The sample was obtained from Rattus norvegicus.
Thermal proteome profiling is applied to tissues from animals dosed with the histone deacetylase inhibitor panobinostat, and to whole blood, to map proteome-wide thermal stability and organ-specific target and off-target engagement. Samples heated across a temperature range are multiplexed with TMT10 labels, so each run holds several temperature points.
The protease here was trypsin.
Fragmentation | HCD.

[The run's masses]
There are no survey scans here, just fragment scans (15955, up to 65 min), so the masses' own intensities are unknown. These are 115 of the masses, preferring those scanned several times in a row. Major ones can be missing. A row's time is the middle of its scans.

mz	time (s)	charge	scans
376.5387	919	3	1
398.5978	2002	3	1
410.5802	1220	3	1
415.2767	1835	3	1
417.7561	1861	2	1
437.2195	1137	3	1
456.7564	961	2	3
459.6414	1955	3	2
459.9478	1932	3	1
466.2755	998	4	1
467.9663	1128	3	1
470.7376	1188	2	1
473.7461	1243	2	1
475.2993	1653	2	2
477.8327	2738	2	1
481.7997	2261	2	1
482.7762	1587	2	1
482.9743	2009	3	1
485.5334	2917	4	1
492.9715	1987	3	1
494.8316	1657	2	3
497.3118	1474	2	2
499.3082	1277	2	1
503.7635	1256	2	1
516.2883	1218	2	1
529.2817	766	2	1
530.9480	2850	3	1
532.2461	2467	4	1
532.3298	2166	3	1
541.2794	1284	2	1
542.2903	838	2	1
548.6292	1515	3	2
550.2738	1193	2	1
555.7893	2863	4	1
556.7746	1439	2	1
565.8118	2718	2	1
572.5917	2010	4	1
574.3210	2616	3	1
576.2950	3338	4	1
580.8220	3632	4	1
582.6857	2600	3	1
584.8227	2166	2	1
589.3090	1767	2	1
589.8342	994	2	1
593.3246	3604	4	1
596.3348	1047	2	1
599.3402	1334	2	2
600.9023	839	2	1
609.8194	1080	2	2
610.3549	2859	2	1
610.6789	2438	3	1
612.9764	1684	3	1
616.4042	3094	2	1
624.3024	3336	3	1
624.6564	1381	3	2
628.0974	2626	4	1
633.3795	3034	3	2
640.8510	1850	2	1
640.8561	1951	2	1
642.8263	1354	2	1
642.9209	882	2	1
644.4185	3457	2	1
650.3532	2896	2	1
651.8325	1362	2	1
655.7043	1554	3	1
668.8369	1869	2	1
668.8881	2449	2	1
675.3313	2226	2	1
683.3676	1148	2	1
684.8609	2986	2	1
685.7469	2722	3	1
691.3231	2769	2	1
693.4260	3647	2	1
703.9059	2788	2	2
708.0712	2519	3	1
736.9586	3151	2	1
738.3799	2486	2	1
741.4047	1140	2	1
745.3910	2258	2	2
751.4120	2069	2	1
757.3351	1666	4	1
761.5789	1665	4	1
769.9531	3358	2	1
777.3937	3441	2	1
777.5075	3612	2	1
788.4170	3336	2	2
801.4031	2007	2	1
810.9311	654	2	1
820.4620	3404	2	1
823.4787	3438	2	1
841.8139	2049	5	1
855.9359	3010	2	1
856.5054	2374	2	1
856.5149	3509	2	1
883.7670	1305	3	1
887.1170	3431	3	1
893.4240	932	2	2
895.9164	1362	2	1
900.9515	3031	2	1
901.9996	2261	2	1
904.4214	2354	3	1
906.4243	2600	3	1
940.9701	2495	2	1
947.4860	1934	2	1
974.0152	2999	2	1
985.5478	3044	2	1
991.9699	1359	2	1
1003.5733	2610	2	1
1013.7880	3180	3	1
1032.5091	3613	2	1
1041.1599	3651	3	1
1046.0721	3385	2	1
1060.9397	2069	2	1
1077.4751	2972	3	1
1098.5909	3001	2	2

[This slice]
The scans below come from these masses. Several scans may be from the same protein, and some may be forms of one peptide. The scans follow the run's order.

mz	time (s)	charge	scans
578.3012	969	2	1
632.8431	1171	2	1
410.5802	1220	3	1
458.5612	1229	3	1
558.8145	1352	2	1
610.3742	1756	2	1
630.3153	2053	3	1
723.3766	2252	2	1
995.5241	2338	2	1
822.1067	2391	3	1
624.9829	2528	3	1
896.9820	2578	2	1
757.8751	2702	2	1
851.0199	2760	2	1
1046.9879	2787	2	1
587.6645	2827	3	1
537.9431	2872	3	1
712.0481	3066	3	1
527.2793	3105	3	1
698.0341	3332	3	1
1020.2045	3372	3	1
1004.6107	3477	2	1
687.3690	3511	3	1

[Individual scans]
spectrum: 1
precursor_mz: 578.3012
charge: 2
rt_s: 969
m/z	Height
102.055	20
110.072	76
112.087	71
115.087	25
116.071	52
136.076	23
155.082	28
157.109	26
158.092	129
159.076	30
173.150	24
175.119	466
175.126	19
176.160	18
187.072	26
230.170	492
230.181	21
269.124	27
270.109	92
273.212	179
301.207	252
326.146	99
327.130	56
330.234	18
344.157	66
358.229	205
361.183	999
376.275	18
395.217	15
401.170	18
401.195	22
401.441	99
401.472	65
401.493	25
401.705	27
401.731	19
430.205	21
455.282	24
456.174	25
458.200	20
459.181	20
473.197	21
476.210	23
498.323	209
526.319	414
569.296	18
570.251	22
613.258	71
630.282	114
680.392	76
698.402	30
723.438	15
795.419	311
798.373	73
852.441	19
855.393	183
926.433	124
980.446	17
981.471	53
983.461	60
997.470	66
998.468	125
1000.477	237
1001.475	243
Potential peptides:
1) [TMT6plex]-AGPAPGDGER, 99%
From: Arsenite-resistance protein 2 (Srrt, A0A8I6AM26)
Fragment assignments:
361.183,y3
230.170,whole tag
175.119,y1
526.319,b4
795.419,b7
301.207,b1
498.323,a4
358.229,b2
855.393,y9
273.212,a1
158.092,y1-NH3
630.282,y6
270.109,int PGD
680.392,b6
798.373,y8
613.258,y6-NH3
112.087,R-NH3 immonium
344.157,y3-NH3
327.130,int PGDG
159.076,int GE-CO
155.082,int GP
187.072,int GE
157.109,y1-H2O
456.174,int PGDGE
455.282,b3
476.210,y4
458.200,y4-H2O
459.181,y4-NH3
102.055,E immonium
852.441,b8
330.234,a2
569.296,parent-H2O++

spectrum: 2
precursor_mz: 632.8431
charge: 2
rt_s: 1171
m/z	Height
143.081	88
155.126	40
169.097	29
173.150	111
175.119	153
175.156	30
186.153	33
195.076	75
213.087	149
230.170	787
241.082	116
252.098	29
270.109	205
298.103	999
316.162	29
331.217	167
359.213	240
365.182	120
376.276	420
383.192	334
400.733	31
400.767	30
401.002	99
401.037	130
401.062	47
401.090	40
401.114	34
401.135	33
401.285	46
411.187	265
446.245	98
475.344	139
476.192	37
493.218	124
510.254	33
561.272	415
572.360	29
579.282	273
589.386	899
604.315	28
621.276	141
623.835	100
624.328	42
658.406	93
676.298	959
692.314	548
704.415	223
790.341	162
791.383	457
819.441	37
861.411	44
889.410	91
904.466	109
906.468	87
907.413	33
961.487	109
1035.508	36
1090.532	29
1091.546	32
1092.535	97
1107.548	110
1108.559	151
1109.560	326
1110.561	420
Potential peptides:
1) [TMT6plex]-ESDN[Deamidated]NVK[TMT6plex], 99%
From: Coatomer subunit beta (Copb1, P23514)
Fragment assignments:
676.298,b4
589.386,y3
230.170,whole tag
376.276,y1
561.272,b3
359.213,b1
704.415,y4
331.217,a1
790.341,b5
475.344,y2
623.835,parent-H2O++
446.245,b2
889.410,b6
906.468,y6
861.411,a6
624.328,parent-NH3++
819.441,y5
572.360,y3-NH3

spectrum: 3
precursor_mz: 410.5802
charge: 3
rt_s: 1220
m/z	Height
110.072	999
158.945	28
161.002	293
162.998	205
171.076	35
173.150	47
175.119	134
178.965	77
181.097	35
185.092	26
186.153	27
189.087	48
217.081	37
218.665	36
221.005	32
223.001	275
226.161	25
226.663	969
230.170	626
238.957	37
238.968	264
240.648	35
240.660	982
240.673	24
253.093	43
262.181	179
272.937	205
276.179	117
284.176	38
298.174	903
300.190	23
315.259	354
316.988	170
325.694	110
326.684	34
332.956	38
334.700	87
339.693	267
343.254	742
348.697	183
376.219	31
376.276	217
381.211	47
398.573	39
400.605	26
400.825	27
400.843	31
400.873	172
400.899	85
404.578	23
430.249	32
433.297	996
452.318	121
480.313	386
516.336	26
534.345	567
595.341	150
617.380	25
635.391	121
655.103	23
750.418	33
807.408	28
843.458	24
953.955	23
Potential peptides:
1) [TMT6plex]-IHDTTGK[TMT6plex], 99%
From: Fibrinogen gamma chain (Fgg, P02680)
Fragment assignments:
110.072,H immonium
433.297,y2
240.660,b2++
298.174,b3++
343.254,b1
230.170,whole tag
534.345,y3
480.313,b2
315.259,a1
339.693,b4-H2O++
376.276,y1
348.697,b4++
595.341,b3
635.391,y4
452.318,a2
189.087,int DT-CO
253.093,int HD
217.081,int DT
750.418,y5
516.336,y3-H2O
617.380,y4-H2O
404.578,parent-H2O+++

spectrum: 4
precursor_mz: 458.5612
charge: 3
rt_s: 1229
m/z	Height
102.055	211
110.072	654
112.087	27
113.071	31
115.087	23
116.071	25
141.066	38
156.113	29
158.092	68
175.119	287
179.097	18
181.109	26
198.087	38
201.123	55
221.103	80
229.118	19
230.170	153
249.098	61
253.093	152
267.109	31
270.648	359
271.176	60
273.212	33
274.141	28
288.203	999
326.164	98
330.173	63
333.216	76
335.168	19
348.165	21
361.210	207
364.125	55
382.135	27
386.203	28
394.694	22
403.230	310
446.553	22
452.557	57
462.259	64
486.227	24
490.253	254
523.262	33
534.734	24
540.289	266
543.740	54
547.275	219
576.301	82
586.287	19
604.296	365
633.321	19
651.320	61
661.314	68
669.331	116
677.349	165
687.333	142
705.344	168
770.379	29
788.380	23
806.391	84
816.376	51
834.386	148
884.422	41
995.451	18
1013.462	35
Potential peptides:
1) [TMT6plex]-MEGGTEHDLR, 99%
From: Arsenite-resistance protein 2 (Srrt, A0A8I6AM26)
Fragment assignments:
288.203,y2
110.072,H immonium
604.296,b4
270.648,y4++
403.230,y3
175.119,y1
540.289,y4
490.253,b2
547.275,b3
102.055,E immonium
361.210,b1
705.344,b5
677.349,a5
230.170,whole tag
253.093,int HD
834.386,b6
687.333,b5-H2O
669.331,y5
326.164,y5-H2O++
806.391,a6
576.301,a4
333.216,a1
158.092,y1-NH3
462.259,a2
249.098,int EH-H2O
651.320,y5-H2O
271.176,y2-NH3
452.557,parent-H2O+++
201.123,int DL-CO
364.125,int EHD-H2O
543.740,b8++
816.376,b6-H2O
884.422,y8
1013.462,y9
523.262,y4-NH3
267.109,int EH
770.379,y6
386.203,y3-NH3
112.087,R-NH3 immonium
382.135,int EHD
534.734,b8-H2O++
486.227,b7++
586.287,b4-H2O
335.168,y5++
229.118,int DL
995.451,y9-H2O

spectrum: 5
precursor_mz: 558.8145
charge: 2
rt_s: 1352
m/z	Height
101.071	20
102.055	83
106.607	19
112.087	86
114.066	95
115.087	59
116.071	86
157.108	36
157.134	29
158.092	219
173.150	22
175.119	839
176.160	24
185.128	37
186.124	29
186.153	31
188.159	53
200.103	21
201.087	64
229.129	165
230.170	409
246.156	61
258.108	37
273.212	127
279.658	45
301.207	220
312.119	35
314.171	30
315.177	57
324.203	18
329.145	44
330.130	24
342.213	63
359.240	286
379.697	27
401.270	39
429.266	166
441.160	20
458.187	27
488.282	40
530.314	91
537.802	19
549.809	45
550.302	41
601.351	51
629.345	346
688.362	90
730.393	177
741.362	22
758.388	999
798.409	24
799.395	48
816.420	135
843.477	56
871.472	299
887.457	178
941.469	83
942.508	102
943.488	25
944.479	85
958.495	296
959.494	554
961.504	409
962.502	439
Potential peptides:
1) [TMT6plex]-AQEAELAR, 99%
From: C-type lectin domain family 2 member D11 (Clec2d11, Q0H8B9) (or a close relative)
Fragment assignments:
758.388,b5
175.119,y1
230.170,whole tag
629.345,b4
871.472,b6
359.240,y3
301.207,b1
158.092,y1-NH3
730.393,a5
429.266,b2
229.129,y2-NH3
816.420,y7
273.212,a1
942.508,b7
530.314,a3
688.362,y6
112.087,R-NH3 immonium
102.055,E immonium
201.087,int EA
342.213,y3-NH3
246.156,y2
843.477,a6
601.351,a4
799.395,y7-NH3
549.809,parent-H2O++
329.145,int QEA
550.302,parent-NH3++
488.282,y4
401.270,a2
258.108,int QE
185.128,int LA
157.108,y1-H2O
312.119,int EAE-H2O
314.171,int AEL
157.134,int LA-CO
458.187,int QEAE
330.130,int EAE
798.409,y7-H2O
741.362,b5-NH3
101.071,Q immonium

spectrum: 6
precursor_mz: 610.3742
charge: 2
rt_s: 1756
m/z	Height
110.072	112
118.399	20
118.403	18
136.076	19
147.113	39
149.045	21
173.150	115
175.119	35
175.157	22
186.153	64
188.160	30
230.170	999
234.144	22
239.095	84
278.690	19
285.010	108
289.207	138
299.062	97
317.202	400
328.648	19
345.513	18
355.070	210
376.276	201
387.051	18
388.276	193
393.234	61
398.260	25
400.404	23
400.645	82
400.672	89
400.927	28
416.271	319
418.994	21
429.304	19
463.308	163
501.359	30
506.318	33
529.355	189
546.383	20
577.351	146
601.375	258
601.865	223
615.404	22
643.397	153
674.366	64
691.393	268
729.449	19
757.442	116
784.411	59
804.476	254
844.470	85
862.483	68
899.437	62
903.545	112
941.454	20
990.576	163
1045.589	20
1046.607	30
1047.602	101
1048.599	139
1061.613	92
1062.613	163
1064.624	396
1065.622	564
Potential peptides:
1) [TMT6plex]-SVLNNSK[TMT6plex], 99%
From: Coiled coil domain containing 88A (Ccdc88a, A0ABK0LW68)
Fragment assignments:
230.170,whole tag
317.202,b1
416.271,b2
691.393,y4
601.375,parent-H2O++
804.476,y5
601.865,parent-NH3++
376.276,y1
388.276,a2
529.355,b3
463.308,y2
643.397,b4
577.351,y3
289.207,a1
757.442,b5
903.545,y6
844.470,b6
674.366,y4-NH3
501.359,a3
398.260,b2-H2O
615.404,a4
729.449,a5

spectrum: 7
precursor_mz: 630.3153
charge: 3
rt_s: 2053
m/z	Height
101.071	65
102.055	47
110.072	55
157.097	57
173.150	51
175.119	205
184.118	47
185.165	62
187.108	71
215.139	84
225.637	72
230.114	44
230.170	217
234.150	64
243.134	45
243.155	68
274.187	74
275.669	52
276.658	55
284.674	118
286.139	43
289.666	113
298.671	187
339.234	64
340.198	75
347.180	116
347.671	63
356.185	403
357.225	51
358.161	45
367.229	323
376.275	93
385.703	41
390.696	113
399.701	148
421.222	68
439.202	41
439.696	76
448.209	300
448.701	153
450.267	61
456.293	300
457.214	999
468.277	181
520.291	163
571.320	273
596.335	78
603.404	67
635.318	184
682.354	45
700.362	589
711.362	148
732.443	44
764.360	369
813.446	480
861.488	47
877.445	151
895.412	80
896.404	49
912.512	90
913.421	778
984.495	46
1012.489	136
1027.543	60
Potential peptides:
1) [TMT6plex]-HTQDSDVIEDVM[Oxidation]VR, 99%
From: Endonuclease domain containing 1 (Endod1, D3ZIP8)
Fragment assignments:
457.214,b6++
913.421,b6
700.362,y6-CH4SO
813.446,y7-CH4SO
356.185,b4++
764.360,y6
367.229,b1
456.293,y4-CH4SO
448.209,b6-H2O++
571.320,y5-CH4SO
230.170,whole tag
175.119,y1
298.671,b3++
635.318,y5
468.277,b2
520.291,y4
448.701,b6-NH3++
877.445,y7
399.701,b5++
711.362,b4
1012.489,b7
347.180,b4-H2O++
390.696,b5-H2O++
289.666,b3-H2O++
912.512,y8-CH4SO
215.139,int IE-CO
895.412,b6-H2O
596.335,b3
274.187,y2
225.637,b2-H2O++
421.222,y3
101.071,Q immonium
339.234,a1
347.671,b4-NH3++
450.267,b2-H2O
1027.543,y9-CH4SO
110.072,H immonium
357.225,y3-CH4SO
184.118,b1++
102.055,E immonium
984.495,a7
358.161,int IED
243.134,int IE
230.114,int TQ

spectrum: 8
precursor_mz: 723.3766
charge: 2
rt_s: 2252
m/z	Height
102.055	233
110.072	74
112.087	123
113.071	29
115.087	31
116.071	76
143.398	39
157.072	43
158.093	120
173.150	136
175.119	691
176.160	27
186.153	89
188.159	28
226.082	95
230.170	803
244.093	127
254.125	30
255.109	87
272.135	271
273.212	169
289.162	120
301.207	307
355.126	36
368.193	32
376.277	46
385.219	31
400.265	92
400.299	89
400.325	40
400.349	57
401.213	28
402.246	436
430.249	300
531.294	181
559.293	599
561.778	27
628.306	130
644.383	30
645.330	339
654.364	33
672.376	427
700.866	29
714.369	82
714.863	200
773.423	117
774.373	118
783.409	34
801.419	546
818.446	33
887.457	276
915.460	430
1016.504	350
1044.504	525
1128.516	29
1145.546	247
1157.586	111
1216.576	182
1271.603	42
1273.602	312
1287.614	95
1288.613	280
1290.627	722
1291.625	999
Potential peptides:
1) [TMT6plex]-AEELENELNR, 99%
From: Coiled coil domain containing 88A (Ccdc88a, A0ABK0LW68)
Fragment assignments:
230.170,whole tag
175.119,y1
559.293,b3
801.419,b5
1044.504,b7
402.246,y3
915.460,b6
672.376,b4
1016.504,y8
645.330,y5
301.207,b1
430.249,b2
887.457,y7
272.135,y2-NH3
1145.546,y9
102.055,E immonium
714.863,parent-NH3++
273.212,a1
628.306,y5-NH3
244.093,int EN
112.087,R-NH3 immonium
158.093,y1-NH3
289.162,y2
774.373,y6
773.423,a5
1157.586,b8
226.082,int EN-H2O
714.369,parent-H2O++
783.409,b5-H2O
654.364,b4-H2O
385.219,y3-NH3
644.383,a4
1128.516,y9-NH3

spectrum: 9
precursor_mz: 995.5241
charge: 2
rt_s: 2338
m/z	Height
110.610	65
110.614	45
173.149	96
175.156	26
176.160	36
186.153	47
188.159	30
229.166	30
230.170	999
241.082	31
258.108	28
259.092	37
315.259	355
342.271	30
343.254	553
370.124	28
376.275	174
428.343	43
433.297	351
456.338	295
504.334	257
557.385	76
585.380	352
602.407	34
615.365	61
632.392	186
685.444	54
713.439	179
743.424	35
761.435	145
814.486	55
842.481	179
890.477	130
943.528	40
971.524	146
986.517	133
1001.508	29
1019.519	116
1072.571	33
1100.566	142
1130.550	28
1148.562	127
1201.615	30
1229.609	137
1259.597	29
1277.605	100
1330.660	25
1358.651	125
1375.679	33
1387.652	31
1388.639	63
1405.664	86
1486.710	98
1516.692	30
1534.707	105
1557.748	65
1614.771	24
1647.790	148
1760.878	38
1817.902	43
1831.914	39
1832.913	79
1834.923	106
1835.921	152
Potential peptides:
1) [TMT6plex]-ILEQEEEEEQAGK[TMT6plex], 99%
From: Arsenite-resistance protein 2 (Srrt, A0A8I6AM26)
Fragment assignments:
230.170,whole tag
343.254,b1
315.259,a1
585.380,b3
433.297,y2
456.338,b2
504.334,y3
632.392,y4
842.481,b5
713.439,b4
376.275,y1
1647.790,y12
971.524,b6
761.435,y5
1100.566,b7
1229.609,b8
986.517,parent-H2O++
890.477,y6
1148.562,y8
1358.651,b9
1019.519,y7
1534.707,y11
1277.605,y9
1486.710,b10
1405.664,y10
557.385,a3
1557.748,b11
1388.639,y10-NH3
615.365,y4-NH3
814.486,a5
685.444,a4
428.343,a2
943.528,a6
259.092,int EE
743.424,y5-H2O
1072.571,a7
1387.652,y10-H2O
241.082,int EE-H2O
1201.615,a8
1516.692,y11-H2O
1001.508,y7-H2O
1259.597,y9-H2O
258.108,int EQ
1130.550,y8-H2O
1330.660,a9
1614.771,b12

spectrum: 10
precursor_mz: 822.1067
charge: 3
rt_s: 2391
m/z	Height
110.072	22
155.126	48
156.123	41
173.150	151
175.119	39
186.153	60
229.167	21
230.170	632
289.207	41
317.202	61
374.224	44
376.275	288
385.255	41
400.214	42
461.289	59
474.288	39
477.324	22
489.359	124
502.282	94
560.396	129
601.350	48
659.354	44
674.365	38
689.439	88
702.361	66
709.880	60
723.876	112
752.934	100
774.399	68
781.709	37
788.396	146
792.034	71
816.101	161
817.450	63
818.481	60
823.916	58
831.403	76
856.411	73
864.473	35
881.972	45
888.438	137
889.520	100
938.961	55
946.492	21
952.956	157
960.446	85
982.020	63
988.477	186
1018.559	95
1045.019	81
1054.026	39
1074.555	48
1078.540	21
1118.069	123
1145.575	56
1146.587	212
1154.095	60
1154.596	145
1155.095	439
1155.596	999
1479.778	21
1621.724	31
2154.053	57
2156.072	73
Potential peptides:
1) [TMT6plex]-SGQAEEEK[TMT6plex]EEAEEALK[TMT6plex], 99%
From: Arsenite-resistance protein 2 (Srrt, A0A8I6AM26)
Fragment assignments:
230.170,whole tag
376.275,y1
988.477,b14++
816.101,parent-H2O+++
952.956,b13++
788.396,b10++
888.438,b12++
560.396,y3
489.359,y2
723.876,b9++
889.520,y6
752.934,y9++
1018.559,y7
502.282,b3
689.439,y4
960.446,b7
1045.019,b15++
831.403,b6
702.361,b5
817.450,y10++
982.020,y13++
317.202,b1
818.481,y5
823.916,b11++
1074.555,y15++
881.972,y11++
659.354,b8++
374.224,b2
289.207,a1
474.288,a3
674.365,a5
946.492,y12++

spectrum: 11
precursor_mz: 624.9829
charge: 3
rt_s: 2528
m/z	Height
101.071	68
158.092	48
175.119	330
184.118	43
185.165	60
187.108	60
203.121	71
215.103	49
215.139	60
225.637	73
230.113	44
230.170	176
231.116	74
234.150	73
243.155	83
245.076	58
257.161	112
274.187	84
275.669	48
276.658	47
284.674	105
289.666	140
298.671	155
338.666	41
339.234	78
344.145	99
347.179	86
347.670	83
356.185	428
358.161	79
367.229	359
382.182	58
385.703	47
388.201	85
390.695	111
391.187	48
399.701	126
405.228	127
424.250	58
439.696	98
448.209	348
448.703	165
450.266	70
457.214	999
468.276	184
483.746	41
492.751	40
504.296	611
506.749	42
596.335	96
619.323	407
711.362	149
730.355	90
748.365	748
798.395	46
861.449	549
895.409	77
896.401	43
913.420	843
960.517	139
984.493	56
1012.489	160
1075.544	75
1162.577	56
Against scan 7, this peptide measures about 16.00 Da lighter. Recurring here: scan 7's b4, b4++, b5++, b6, b6++, b7, y1 and y2. Shifted by that mass: that scan's y3 to 405.228, y4 to 504.296, y5 to 619.323, y6 to 748.365, y7 to 861.449.
Potential peptides:
1) [TMT6plex]-HTQDSDVIEDVMVR, 99%
From: Endonuclease domain containing 1 (Endod1, D3ZIP8)
Fragment assignments:
457.214,b6++
913.420,b6
748.365,y6
504.296,y4
861.449,y7
356.185,b4++
619.323,y5
367.229,b1
448.209,b6-H2O++
175.119,y1
468.276,b2
230.170,whole tag
448.703,b6-NH3++
1012.489,b7
298.671,b3++
711.362,b4
289.666,b3-H2O++
960.517,y8
405.228,y3
399.701,b5++
257.161,y2-NH3
390.695,b5-H2O++
344.145,int EDV
596.335,b3
730.355,y6-H2O
347.179,b4-H2O++
388.201,y3-NH3
274.187,y2
347.670,b4-NH3++
358.161,int IED
339.234,a1
895.409,b6-H2O
1075.544,y9
231.116,int VM
225.637,b2-H2O++
203.121,int VM-CO
450.266,b2-H2O
101.071,Q immonium
187.108,int DV-CO
245.076,int ED
984.493,a7
1162.577,y10
215.103,int DV
158.092,y1-NH3
391.187,b5-NH3++
798.395,b5
230.113,int TQ
896.401,b6-NH3
184.118,b1++
506.749,b7++

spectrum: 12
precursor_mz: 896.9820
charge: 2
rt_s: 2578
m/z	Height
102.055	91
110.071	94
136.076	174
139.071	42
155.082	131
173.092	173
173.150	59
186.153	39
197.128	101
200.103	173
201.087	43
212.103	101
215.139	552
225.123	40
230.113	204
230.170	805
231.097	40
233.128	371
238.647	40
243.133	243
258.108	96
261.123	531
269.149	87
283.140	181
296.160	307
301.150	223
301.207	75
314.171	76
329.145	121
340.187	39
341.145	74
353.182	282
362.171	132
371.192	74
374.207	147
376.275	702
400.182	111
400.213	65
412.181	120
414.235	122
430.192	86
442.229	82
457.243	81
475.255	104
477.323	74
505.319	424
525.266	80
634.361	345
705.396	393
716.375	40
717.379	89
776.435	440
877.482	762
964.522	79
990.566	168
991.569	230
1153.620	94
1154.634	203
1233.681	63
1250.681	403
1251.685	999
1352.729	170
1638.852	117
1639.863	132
Potential peptides:
1) EIAGATPYITAAEEK[TMT6plex], 99%
From: MICOS complex subunit Mic60 (Immt, Q3KR86)
Fragment assignments:
230.170,whole tag
877.482,y6
376.275,y1
215.139,a2
261.123,int PY
776.435,y5
505.319,y2
1250.681,y9
705.396,y4
233.128,int PY-CO
634.361,y3
296.160,b3-H2O
353.182,b4-H2O
243.133,b2
301.150,int AGAT
230.113,int GAT
136.076,Y immonium
173.092,int AT
200.103,int AGA
990.566,y7
374.207,int PYI
362.171,int TPY
155.082,int AT-H2O
414.235,a5
475.255,int TPYI
212.103,int GAT-H2O
1153.620,y8
102.055,a1
442.229,b5
525.266,b6-H2O
314.171,b3
371.192,b4
201.087,int AE
225.123,b2-H2O

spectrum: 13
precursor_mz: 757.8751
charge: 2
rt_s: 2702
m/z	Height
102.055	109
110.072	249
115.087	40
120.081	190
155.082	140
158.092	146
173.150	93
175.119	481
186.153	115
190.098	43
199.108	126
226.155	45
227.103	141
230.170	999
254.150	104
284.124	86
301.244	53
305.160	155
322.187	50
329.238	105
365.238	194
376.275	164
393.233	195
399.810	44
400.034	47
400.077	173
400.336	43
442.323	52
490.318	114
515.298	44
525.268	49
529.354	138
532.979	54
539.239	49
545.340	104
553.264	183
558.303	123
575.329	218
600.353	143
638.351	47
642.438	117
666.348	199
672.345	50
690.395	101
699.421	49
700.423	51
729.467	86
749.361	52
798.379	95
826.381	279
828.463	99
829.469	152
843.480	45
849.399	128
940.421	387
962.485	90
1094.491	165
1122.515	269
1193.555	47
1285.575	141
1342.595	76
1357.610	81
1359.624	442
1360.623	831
Potential peptides:
1) [TMT6plex]-YC[Carbamidomethyl]LC[Carbamidomethyl]NPGVFR, 99%
From: Cytohesin 4 (Cyth4, A0A0G2K0A0)
Fragment assignments:
230.170,whole tag
175.119,y1
940.421,b5
826.381,b4
1122.515,y9
575.329,y5
666.348,b3
393.233,b1
365.238,a1
120.081,F immonium
553.264,b2
1094.491,b7
305.160,y2-NH3
158.092,y1-NH3
849.399,y7
558.303,y5-NH3
254.150,int PGV
798.379,a4
962.485,y8
749.361,parent-NH3++
672.345,y6-NH3
322.187,y2
525.268,a2
1193.555,b8
638.351,a3

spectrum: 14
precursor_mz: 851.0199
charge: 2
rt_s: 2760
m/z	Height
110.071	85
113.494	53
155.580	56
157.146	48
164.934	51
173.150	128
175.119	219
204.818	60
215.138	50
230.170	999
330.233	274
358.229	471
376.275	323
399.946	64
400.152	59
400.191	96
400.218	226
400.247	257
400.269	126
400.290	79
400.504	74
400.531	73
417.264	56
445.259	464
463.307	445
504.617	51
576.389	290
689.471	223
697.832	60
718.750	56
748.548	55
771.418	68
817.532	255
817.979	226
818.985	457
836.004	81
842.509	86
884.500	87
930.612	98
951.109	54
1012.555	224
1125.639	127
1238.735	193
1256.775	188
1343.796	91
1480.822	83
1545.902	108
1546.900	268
Potential peptides:
1) [TMT6plex]-QSPQTLQLISK[TMT6plex], 99%
From: Mediator of RNA polymerase II transcription subunit 17 (Med17, D4ABU0)
Fragment assignments:
230.170,whole tag
358.229,b1
445.259,b2
463.307,y2
376.275,y1
576.389,y3
330.233,a1
817.532,y5
1012.555,b7
689.471,y4
1238.735,b9
1256.775,y9
1125.639,b8
400.269,y5-H2O++
930.612,y6
1343.796,y10
884.500,b6
842.509,parent-NH3++
771.418,b5
417.264,a2
215.138,int TL

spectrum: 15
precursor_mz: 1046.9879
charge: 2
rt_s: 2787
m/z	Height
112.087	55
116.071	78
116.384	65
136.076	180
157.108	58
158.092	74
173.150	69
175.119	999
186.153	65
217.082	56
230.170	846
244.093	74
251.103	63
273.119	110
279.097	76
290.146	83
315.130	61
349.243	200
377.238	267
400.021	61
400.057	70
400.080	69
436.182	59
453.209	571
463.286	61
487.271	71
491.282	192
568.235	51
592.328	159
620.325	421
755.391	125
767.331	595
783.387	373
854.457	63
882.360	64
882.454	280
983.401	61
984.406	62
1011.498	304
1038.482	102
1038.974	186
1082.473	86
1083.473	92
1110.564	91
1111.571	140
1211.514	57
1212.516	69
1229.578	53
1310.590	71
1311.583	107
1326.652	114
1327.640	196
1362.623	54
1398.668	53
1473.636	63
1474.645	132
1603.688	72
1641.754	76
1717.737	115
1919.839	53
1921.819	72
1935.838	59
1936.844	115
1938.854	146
Potential peptides:
1) [TMT6plex]-FNEYVEVTDAQDYDR, 99%
From: Phosphatase and actin regulator 4 (Phactr4, A0A8I6AQY6)
Fragment assignments:
175.119,y1
230.170,whole tag
767.331,y6
453.209,y3
620.325,b3
783.387,b4
1011.498,b6
882.454,b5
377.238,b1
349.243,a1
491.282,b2
136.076,Y immonium
592.328,a3
755.391,a4
1326.652,b9
273.119,y2-NH3
1311.583,y11 isotope
1038.482,parent-NH3++
1083.473,y9 isotope
1110.564,b7
1082.473,y9
290.146,y2
279.097,int DY
244.093,int NE
158.092,y1-NH3
1310.590,y11
1212.516,y10 isotope
882.360,y7
854.457,a5
251.103,int DY-CO
1473.636,y12
984.406,y8 isotope
315.130,int DAQ
983.401,y8
463.286,a2
436.182,y3-NH3
157.108,y1-H2O
1211.514,y10
217.082,int TD
112.087,R-NH3 immonium
568.235,y4

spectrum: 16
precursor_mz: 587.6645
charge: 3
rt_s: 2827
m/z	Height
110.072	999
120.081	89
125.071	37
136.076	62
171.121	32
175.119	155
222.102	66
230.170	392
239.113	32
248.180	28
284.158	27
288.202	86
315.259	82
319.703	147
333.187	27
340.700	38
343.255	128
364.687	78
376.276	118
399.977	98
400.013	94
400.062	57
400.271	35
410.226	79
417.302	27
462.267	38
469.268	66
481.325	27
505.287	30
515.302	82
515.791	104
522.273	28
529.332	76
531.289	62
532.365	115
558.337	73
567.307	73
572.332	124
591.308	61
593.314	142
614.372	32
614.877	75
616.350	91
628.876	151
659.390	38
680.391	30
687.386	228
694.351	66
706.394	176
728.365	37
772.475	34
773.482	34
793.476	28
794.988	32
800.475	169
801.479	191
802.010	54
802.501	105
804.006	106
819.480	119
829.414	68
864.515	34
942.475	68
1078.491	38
Potential peptides:
1) [TMT6plex]-YEALLLTHESSIR, 99%
From: Fibrinogen gamma chain (Fgg, P02680)
Fragment assignments:
110.072,H immonium
230.170,whole tag
706.394,b4
175.119,y1
593.314,b3
819.480,b5
288.202,y2
364.687,y6++
829.414,y7
136.076,Y immonium
591.308,y5
462.267,y4
728.365,y6
522.273,b2

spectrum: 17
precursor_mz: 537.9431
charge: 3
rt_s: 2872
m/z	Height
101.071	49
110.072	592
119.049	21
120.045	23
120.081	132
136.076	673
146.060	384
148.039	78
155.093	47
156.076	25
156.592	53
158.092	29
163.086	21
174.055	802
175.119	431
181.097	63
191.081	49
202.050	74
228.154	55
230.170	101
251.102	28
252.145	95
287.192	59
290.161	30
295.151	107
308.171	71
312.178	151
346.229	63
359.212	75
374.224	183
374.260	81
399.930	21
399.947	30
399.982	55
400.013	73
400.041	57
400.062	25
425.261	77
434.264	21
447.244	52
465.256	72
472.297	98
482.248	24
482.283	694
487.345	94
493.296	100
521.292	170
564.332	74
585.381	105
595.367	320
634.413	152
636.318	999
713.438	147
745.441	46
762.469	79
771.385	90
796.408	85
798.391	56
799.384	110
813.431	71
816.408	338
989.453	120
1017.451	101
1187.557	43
Potential peptides:
1) [TMT6plex]-GSFDYW[Dioxidation]IGLHR, 90%
From: C-type lectin domain family 2 member D11 (Clec2d11, Q0H8B9)
Fragment assignments:
636.318,b4
482.283,y4
136.076,Y immonium
110.072,H immonium
175.119,y1
595.367,y5
374.224,b2
521.292,b3
312.178,y2
120.081,F immonium
989.453,a6
799.384,b5
295.151,y2-NH3
230.170,whole tag
1017.451,b6
493.296,a3
771.385,a5
796.408,y6-NH3
425.261,y3
465.256,y4-NH3
308.171,int GLH
813.431,y6
346.229,a2
287.192,b1
156.592,y2++
1187.557,b8
158.092,y1-NH3

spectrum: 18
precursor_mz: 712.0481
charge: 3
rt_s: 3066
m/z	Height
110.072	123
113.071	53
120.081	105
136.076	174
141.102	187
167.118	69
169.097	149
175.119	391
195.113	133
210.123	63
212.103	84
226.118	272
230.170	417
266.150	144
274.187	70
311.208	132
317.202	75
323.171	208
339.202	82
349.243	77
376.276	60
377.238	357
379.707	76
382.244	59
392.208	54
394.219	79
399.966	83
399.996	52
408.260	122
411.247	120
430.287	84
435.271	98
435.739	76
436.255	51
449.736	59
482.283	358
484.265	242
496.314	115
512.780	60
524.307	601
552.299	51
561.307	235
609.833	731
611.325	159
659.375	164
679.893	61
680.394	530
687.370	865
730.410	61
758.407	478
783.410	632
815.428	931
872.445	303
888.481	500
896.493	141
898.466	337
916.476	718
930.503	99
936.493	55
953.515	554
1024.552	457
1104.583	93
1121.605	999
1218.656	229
Potential peptides:
1) [TMT6plex]-FFYAGTPPAGLATEAHVR, 99%
From: Endonuclease domain containing 1 (Endod1, D3ZIP8)
Fragment assignments:
1121.605,y11
815.428,b5
687.370,b3
609.833,y12++
916.476,b6
783.410,y7
524.307,b2
953.515,y9
888.481,a6
758.407,b4
1024.552,y10
230.170,whole tag
175.119,y1
482.283,y4
377.238,b1
898.466,b6-H2O
226.118,int PAG
561.307,y11++
1218.656,y12
323.171,int PPAG
141.102,int PA-CO
136.076,Y immonium
659.375,a3
611.325,y5
169.097,int PA
266.150,int PPA
896.493,y8
195.113,int PP
110.072,H immonium
411.247,y3
496.314,a2
120.081,F immonium
1104.583,y11-NH3
339.202,int PAGL
394.219,y3-NH3
349.243,a1
274.187,y2
167.118,int PP-CO
730.410,a4
512.780,y10++
936.493,y9-NH3
392.208,y7++
436.255,int PPAGL
552.299,y11-H2O++

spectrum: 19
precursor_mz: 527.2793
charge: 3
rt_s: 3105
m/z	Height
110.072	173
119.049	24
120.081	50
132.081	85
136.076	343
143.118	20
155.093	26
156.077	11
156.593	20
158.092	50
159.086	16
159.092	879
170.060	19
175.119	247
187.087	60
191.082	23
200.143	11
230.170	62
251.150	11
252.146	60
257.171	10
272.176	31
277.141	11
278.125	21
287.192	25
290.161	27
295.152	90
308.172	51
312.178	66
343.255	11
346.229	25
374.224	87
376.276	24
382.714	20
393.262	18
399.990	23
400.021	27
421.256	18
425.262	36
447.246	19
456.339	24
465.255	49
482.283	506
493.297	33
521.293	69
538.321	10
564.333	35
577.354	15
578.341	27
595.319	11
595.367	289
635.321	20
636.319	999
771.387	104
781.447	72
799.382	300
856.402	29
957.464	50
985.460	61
Compared with scan 17, the neutral mass is about 31.99 Da lighter. Shared peaks include scan 17's b4, b5, y1, y2, y2++, y3, y4 and y5. Moved by the same mass: that scan's b6 to 985.460, y6 to 781.447.
Potential peptides:
1) [TMT6plex]-GSFDYWIGLHR, 99%
From: C-type lectin domain family 2 member D11 (Clec2d11, Q0H8B9)
Fragment assignments:
636.319,b4
159.092,W immonium
482.283,y4
136.076,Y immonium
799.382,b5
595.367,y5
175.119,y1
110.072,H immonium
771.387,a5
295.152,y2-NH3
374.224,b2
781.447,y6
521.293,b3
312.178,y2
230.170,whole tag
985.460,b6
308.172,int GLH
120.081,F immonium
158.092,y1-NH3
957.464,a6
465.255,y4-NH3
425.262,y3
493.297,a3
578.341,y5-NH3
346.229,a2
287.192,b1
382.714,y6-NH3++
156.593,y2++
421.256,int IGLH
251.150,int LH

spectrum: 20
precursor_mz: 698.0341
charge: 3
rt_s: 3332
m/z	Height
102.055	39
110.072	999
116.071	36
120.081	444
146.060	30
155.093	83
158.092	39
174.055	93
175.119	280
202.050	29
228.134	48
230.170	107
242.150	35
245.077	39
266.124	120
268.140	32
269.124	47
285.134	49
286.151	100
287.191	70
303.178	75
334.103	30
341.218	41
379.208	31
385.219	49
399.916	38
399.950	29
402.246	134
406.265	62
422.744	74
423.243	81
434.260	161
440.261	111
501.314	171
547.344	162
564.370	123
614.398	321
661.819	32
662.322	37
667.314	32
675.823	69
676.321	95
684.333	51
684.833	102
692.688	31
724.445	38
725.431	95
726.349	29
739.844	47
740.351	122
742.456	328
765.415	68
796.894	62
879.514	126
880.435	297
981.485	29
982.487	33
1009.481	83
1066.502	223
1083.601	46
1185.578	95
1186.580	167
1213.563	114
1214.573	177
Potential peptides:
1) [TMT6plex]-GFLW[Dioxidation]DEGFHQLVVQR, 90%
From: Mannosyl-oligosaccharide glucosidase (Mogs, O88941)
Fragment assignments:
110.072,H immonium
120.081,F immonium
742.456,y6
614.398,y5
880.435,b5
175.119,y1
1066.502,b7
501.314,y4
547.344,b3
434.260,b2
402.246,y3
879.514,y7
266.124,int HQ
1213.563,b8
440.261,y7++
230.170,whole tag
286.151,y2-NH3
725.431,y6-NH3
676.321,b9++ isotope
1185.578,a8
1009.481,b6
303.178,y2
287.191,b1
675.823,b9++
765.415,b4
406.265,a2
385.219,y3-NH3
285.134,int FH
228.134,int VQ
739.844,b10++
1083.601,y9
341.218,int QLV
245.077,int DE
102.055,E immonium
158.092,y1-NH3
242.150,int QL
982.487,a6 isotope
379.208,int HQL
334.103,int W[Dioxidation]D
981.485,a6

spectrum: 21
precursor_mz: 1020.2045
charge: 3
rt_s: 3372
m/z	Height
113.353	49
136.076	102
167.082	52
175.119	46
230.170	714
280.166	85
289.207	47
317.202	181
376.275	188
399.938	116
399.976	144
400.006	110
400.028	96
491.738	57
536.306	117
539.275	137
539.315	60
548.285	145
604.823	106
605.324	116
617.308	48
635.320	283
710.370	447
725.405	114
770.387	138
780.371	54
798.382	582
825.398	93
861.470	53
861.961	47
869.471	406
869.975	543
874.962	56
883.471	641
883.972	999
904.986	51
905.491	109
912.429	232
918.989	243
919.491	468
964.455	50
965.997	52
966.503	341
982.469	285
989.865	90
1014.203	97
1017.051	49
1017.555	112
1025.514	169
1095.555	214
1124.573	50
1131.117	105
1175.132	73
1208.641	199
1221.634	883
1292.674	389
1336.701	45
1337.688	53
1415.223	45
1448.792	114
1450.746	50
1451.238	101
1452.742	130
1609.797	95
Potential peptides: unknown

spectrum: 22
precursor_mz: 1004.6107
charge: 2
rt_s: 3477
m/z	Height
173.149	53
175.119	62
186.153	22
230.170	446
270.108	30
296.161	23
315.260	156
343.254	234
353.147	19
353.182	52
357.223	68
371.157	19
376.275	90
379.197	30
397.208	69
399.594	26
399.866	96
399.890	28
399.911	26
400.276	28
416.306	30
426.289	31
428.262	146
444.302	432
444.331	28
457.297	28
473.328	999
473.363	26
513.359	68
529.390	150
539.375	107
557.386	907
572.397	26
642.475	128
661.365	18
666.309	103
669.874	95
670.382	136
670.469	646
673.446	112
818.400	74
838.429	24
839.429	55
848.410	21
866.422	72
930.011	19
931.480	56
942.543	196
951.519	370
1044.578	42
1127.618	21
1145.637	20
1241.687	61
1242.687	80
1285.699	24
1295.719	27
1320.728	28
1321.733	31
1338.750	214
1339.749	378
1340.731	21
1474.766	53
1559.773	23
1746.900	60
Potential peptides:
1) [TMT6plex]-LTLLPPTTPGDTVPK[TMT6plex], 99%
From: Mannosyl-oligosaccharide glucosidase (Mogs, O88941)
Fragment assignments:
473.328,y2
557.386,b3
670.469,b4
230.170,whole tag
444.302,b2
343.254,b1
1338.750,y11
942.543,y7
315.260,a1
529.390,a3
670.382,y11++ isotope
642.475,a4
673.446,y4
539.375,b3-H2O
669.874,y11++
376.275,y1
1242.687,y10 isotope
397.208,int PPTT
1241.687,y10
426.289,b2-H2O
1321.733,y11-H2O isotope
416.306,a2
270.108,int PGD
1320.728,y11-H2O
572.397,y3
296.161,int PPT
1127.618,y9-NH3
371.157,int TPGD
661.365,y11-NH3++

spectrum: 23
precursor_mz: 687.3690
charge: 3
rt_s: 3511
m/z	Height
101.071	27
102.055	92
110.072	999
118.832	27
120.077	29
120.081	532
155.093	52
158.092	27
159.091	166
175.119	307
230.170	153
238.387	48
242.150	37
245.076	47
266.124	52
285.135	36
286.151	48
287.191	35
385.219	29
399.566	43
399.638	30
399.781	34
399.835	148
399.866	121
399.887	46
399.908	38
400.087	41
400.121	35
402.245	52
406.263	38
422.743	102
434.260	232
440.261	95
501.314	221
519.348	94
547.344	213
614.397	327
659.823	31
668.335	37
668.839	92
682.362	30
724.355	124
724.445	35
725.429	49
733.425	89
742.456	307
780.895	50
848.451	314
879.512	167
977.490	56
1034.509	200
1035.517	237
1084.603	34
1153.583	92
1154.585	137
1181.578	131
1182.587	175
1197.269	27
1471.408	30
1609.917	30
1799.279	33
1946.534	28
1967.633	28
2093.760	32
Compared with scan 20, the neutral mass is about 32.00 Da lighter. Recurring here: scan 20's b3, y1, y3, y4, y5, y6, y7 and y7++. Shifted by that mass: scan 20's b4 to 733.425, b5 to 848.451, b6 to 977.490, b7 to 1034.509, b8 to 1181.578.
Potential peptides:
1) [TMT6plex]-GFLWDEGFHQLVVQR, 99%
From: Mannosyl-oligosaccharide glucosidase (Mogs, O88941)
Fragment assignments:
110.072,H immonium
120.081,F immonium
614.397,y5
848.451,b5
742.456,y6
175.119,y1
1035.517,b7 isotope
434.260,b2
501.314,y4
547.344,b3
1034.509,b7
1182.587,b8 isotope
879.512,y7
159.091,W immonium
230.170,whole tag
1181.578,b8
440.261,y7++
519.348,a3
1153.583,a8
102.055,E immonium
733.425,b4
977.490,b6
266.124,int HQ
402.245,y3
725.429,y6-NH3
286.151,y2-NH3
245.076,int DE
406.263,a2
242.150,int QL
285.135,int FH
287.191,b1
659.823,b9++
385.219,y3-NH3
101.071,Q immonium
158.092,y1-NH3

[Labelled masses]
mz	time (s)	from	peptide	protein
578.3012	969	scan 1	[TMT6plex]-AGPAPGDGER	Srrt
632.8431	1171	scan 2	[TMT6plex]-ESDN[Deamidated]NVK[TMT6plex]	Copb1
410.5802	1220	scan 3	[TMT6plex]-IHDTTGK[TMT6plex]	Fgg
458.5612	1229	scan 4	[TMT6plex]-MEGGTEHDLR	Srrt
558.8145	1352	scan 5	[TMT6plex]-AQEAELAR	Clec2d11 (or a close relative)
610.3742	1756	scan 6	[TMT6plex]-SVLNNSK[TMT6plex]	Ccdc88a
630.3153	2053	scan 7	[TMT6plex]-HTQDSDVIEDVM[Oxidation]VR	Endod1
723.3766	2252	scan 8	[TMT6plex]-AEELENELNR	Ccdc88a
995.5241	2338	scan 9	[TMT6plex]-ILEQEEEEEQAGK[TMT6plex]	Srrt
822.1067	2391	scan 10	[TMT6plex]-SGQAEEEK[TMT6plex]EEAEEALK[TMT6plex]	Srrt
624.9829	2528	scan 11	[TMT6plex]-HTQDSDVIEDVMVR	Endod1
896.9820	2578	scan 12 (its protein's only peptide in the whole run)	EIAGATPYITAAEEK[TMT6plex]	Immt (rests on one peptide)
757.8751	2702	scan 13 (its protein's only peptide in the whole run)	[TMT6plex]-YC[Carbamidomethyl]LC[Carbamidomethyl]NPGVFR	Cyth4 (rests on one peptide)
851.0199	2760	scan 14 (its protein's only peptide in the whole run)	[TMT6plex]-QSPQTLQLISK[TMT6plex]	Med17 (rests on one peptide)
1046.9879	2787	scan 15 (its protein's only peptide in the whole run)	[TMT6plex]-FNEYVEVTDAQDYDR	Phactr4 (rests on one peptide)
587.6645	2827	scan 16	[TMT6plex]-YEALLLTHESSIR	Fgg
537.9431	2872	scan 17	[TMT6plex]-GSFDYW[Dioxidation]IGLHR	Clec2d11
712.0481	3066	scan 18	[TMT6plex]-FFYAGTPPAGLATEAHVR	Endod1
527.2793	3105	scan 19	[TMT6plex]-GSFDYWIGLHR	Clec2d11
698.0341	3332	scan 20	[TMT6plex]-GFLW[Dioxidation]DEGFHQLVVQR	Mogs
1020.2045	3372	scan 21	unlabelled	-
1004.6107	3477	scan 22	[TMT6plex]-LTLLPPTTPGDTVPK[TMT6plex]	Mogs
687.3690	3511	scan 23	[TMT6plex]-GFLWDEGFHQLVVQR	Mogs

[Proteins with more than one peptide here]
- Scans 1, 4, 9 and 10: 4 peptides of Arsenite-resistance protein 2 (Srrt, A0A8I6AM26). These scans cover residues 257-279, 291-300 and 375-390 of its 874 residues.
- Scans 3 and 16: 2 peptides of Fibrinogen gamma chain (Fgg, P02680). These scans cover residues 122-134 and 171-177 of its 445 residues.
- Scans 5, 17 and 19: 2 peptides of C-type lectin domain family 2 member D11 (Clec2d11, Q0H8B9). These scans cover residues 110-117 and 132-142 of its 207 residues. 1 of the peptides could also come from a close relative.
- Scans 6 and 8: 2 peptides of Coiled coil domain containing 88A (Ccdc88a, A0ABK0LW68). These scans cover residues 627-636 and 1273-1279 of its 2016 residues.
- Scans 7, 11 and 18: 2 peptides of Endonuclease domain containing 1 (Endod1, D3ZIP8). These scans cover residues 37-54 and 238-251 of its 500 residues.
- Scans 20, 22 and 23: 2 peptides of Mannosyl-oligosaccharide glucosidase (Mogs, O88941). These scans cover residues 241-255 and 444-458 of its 834 residues.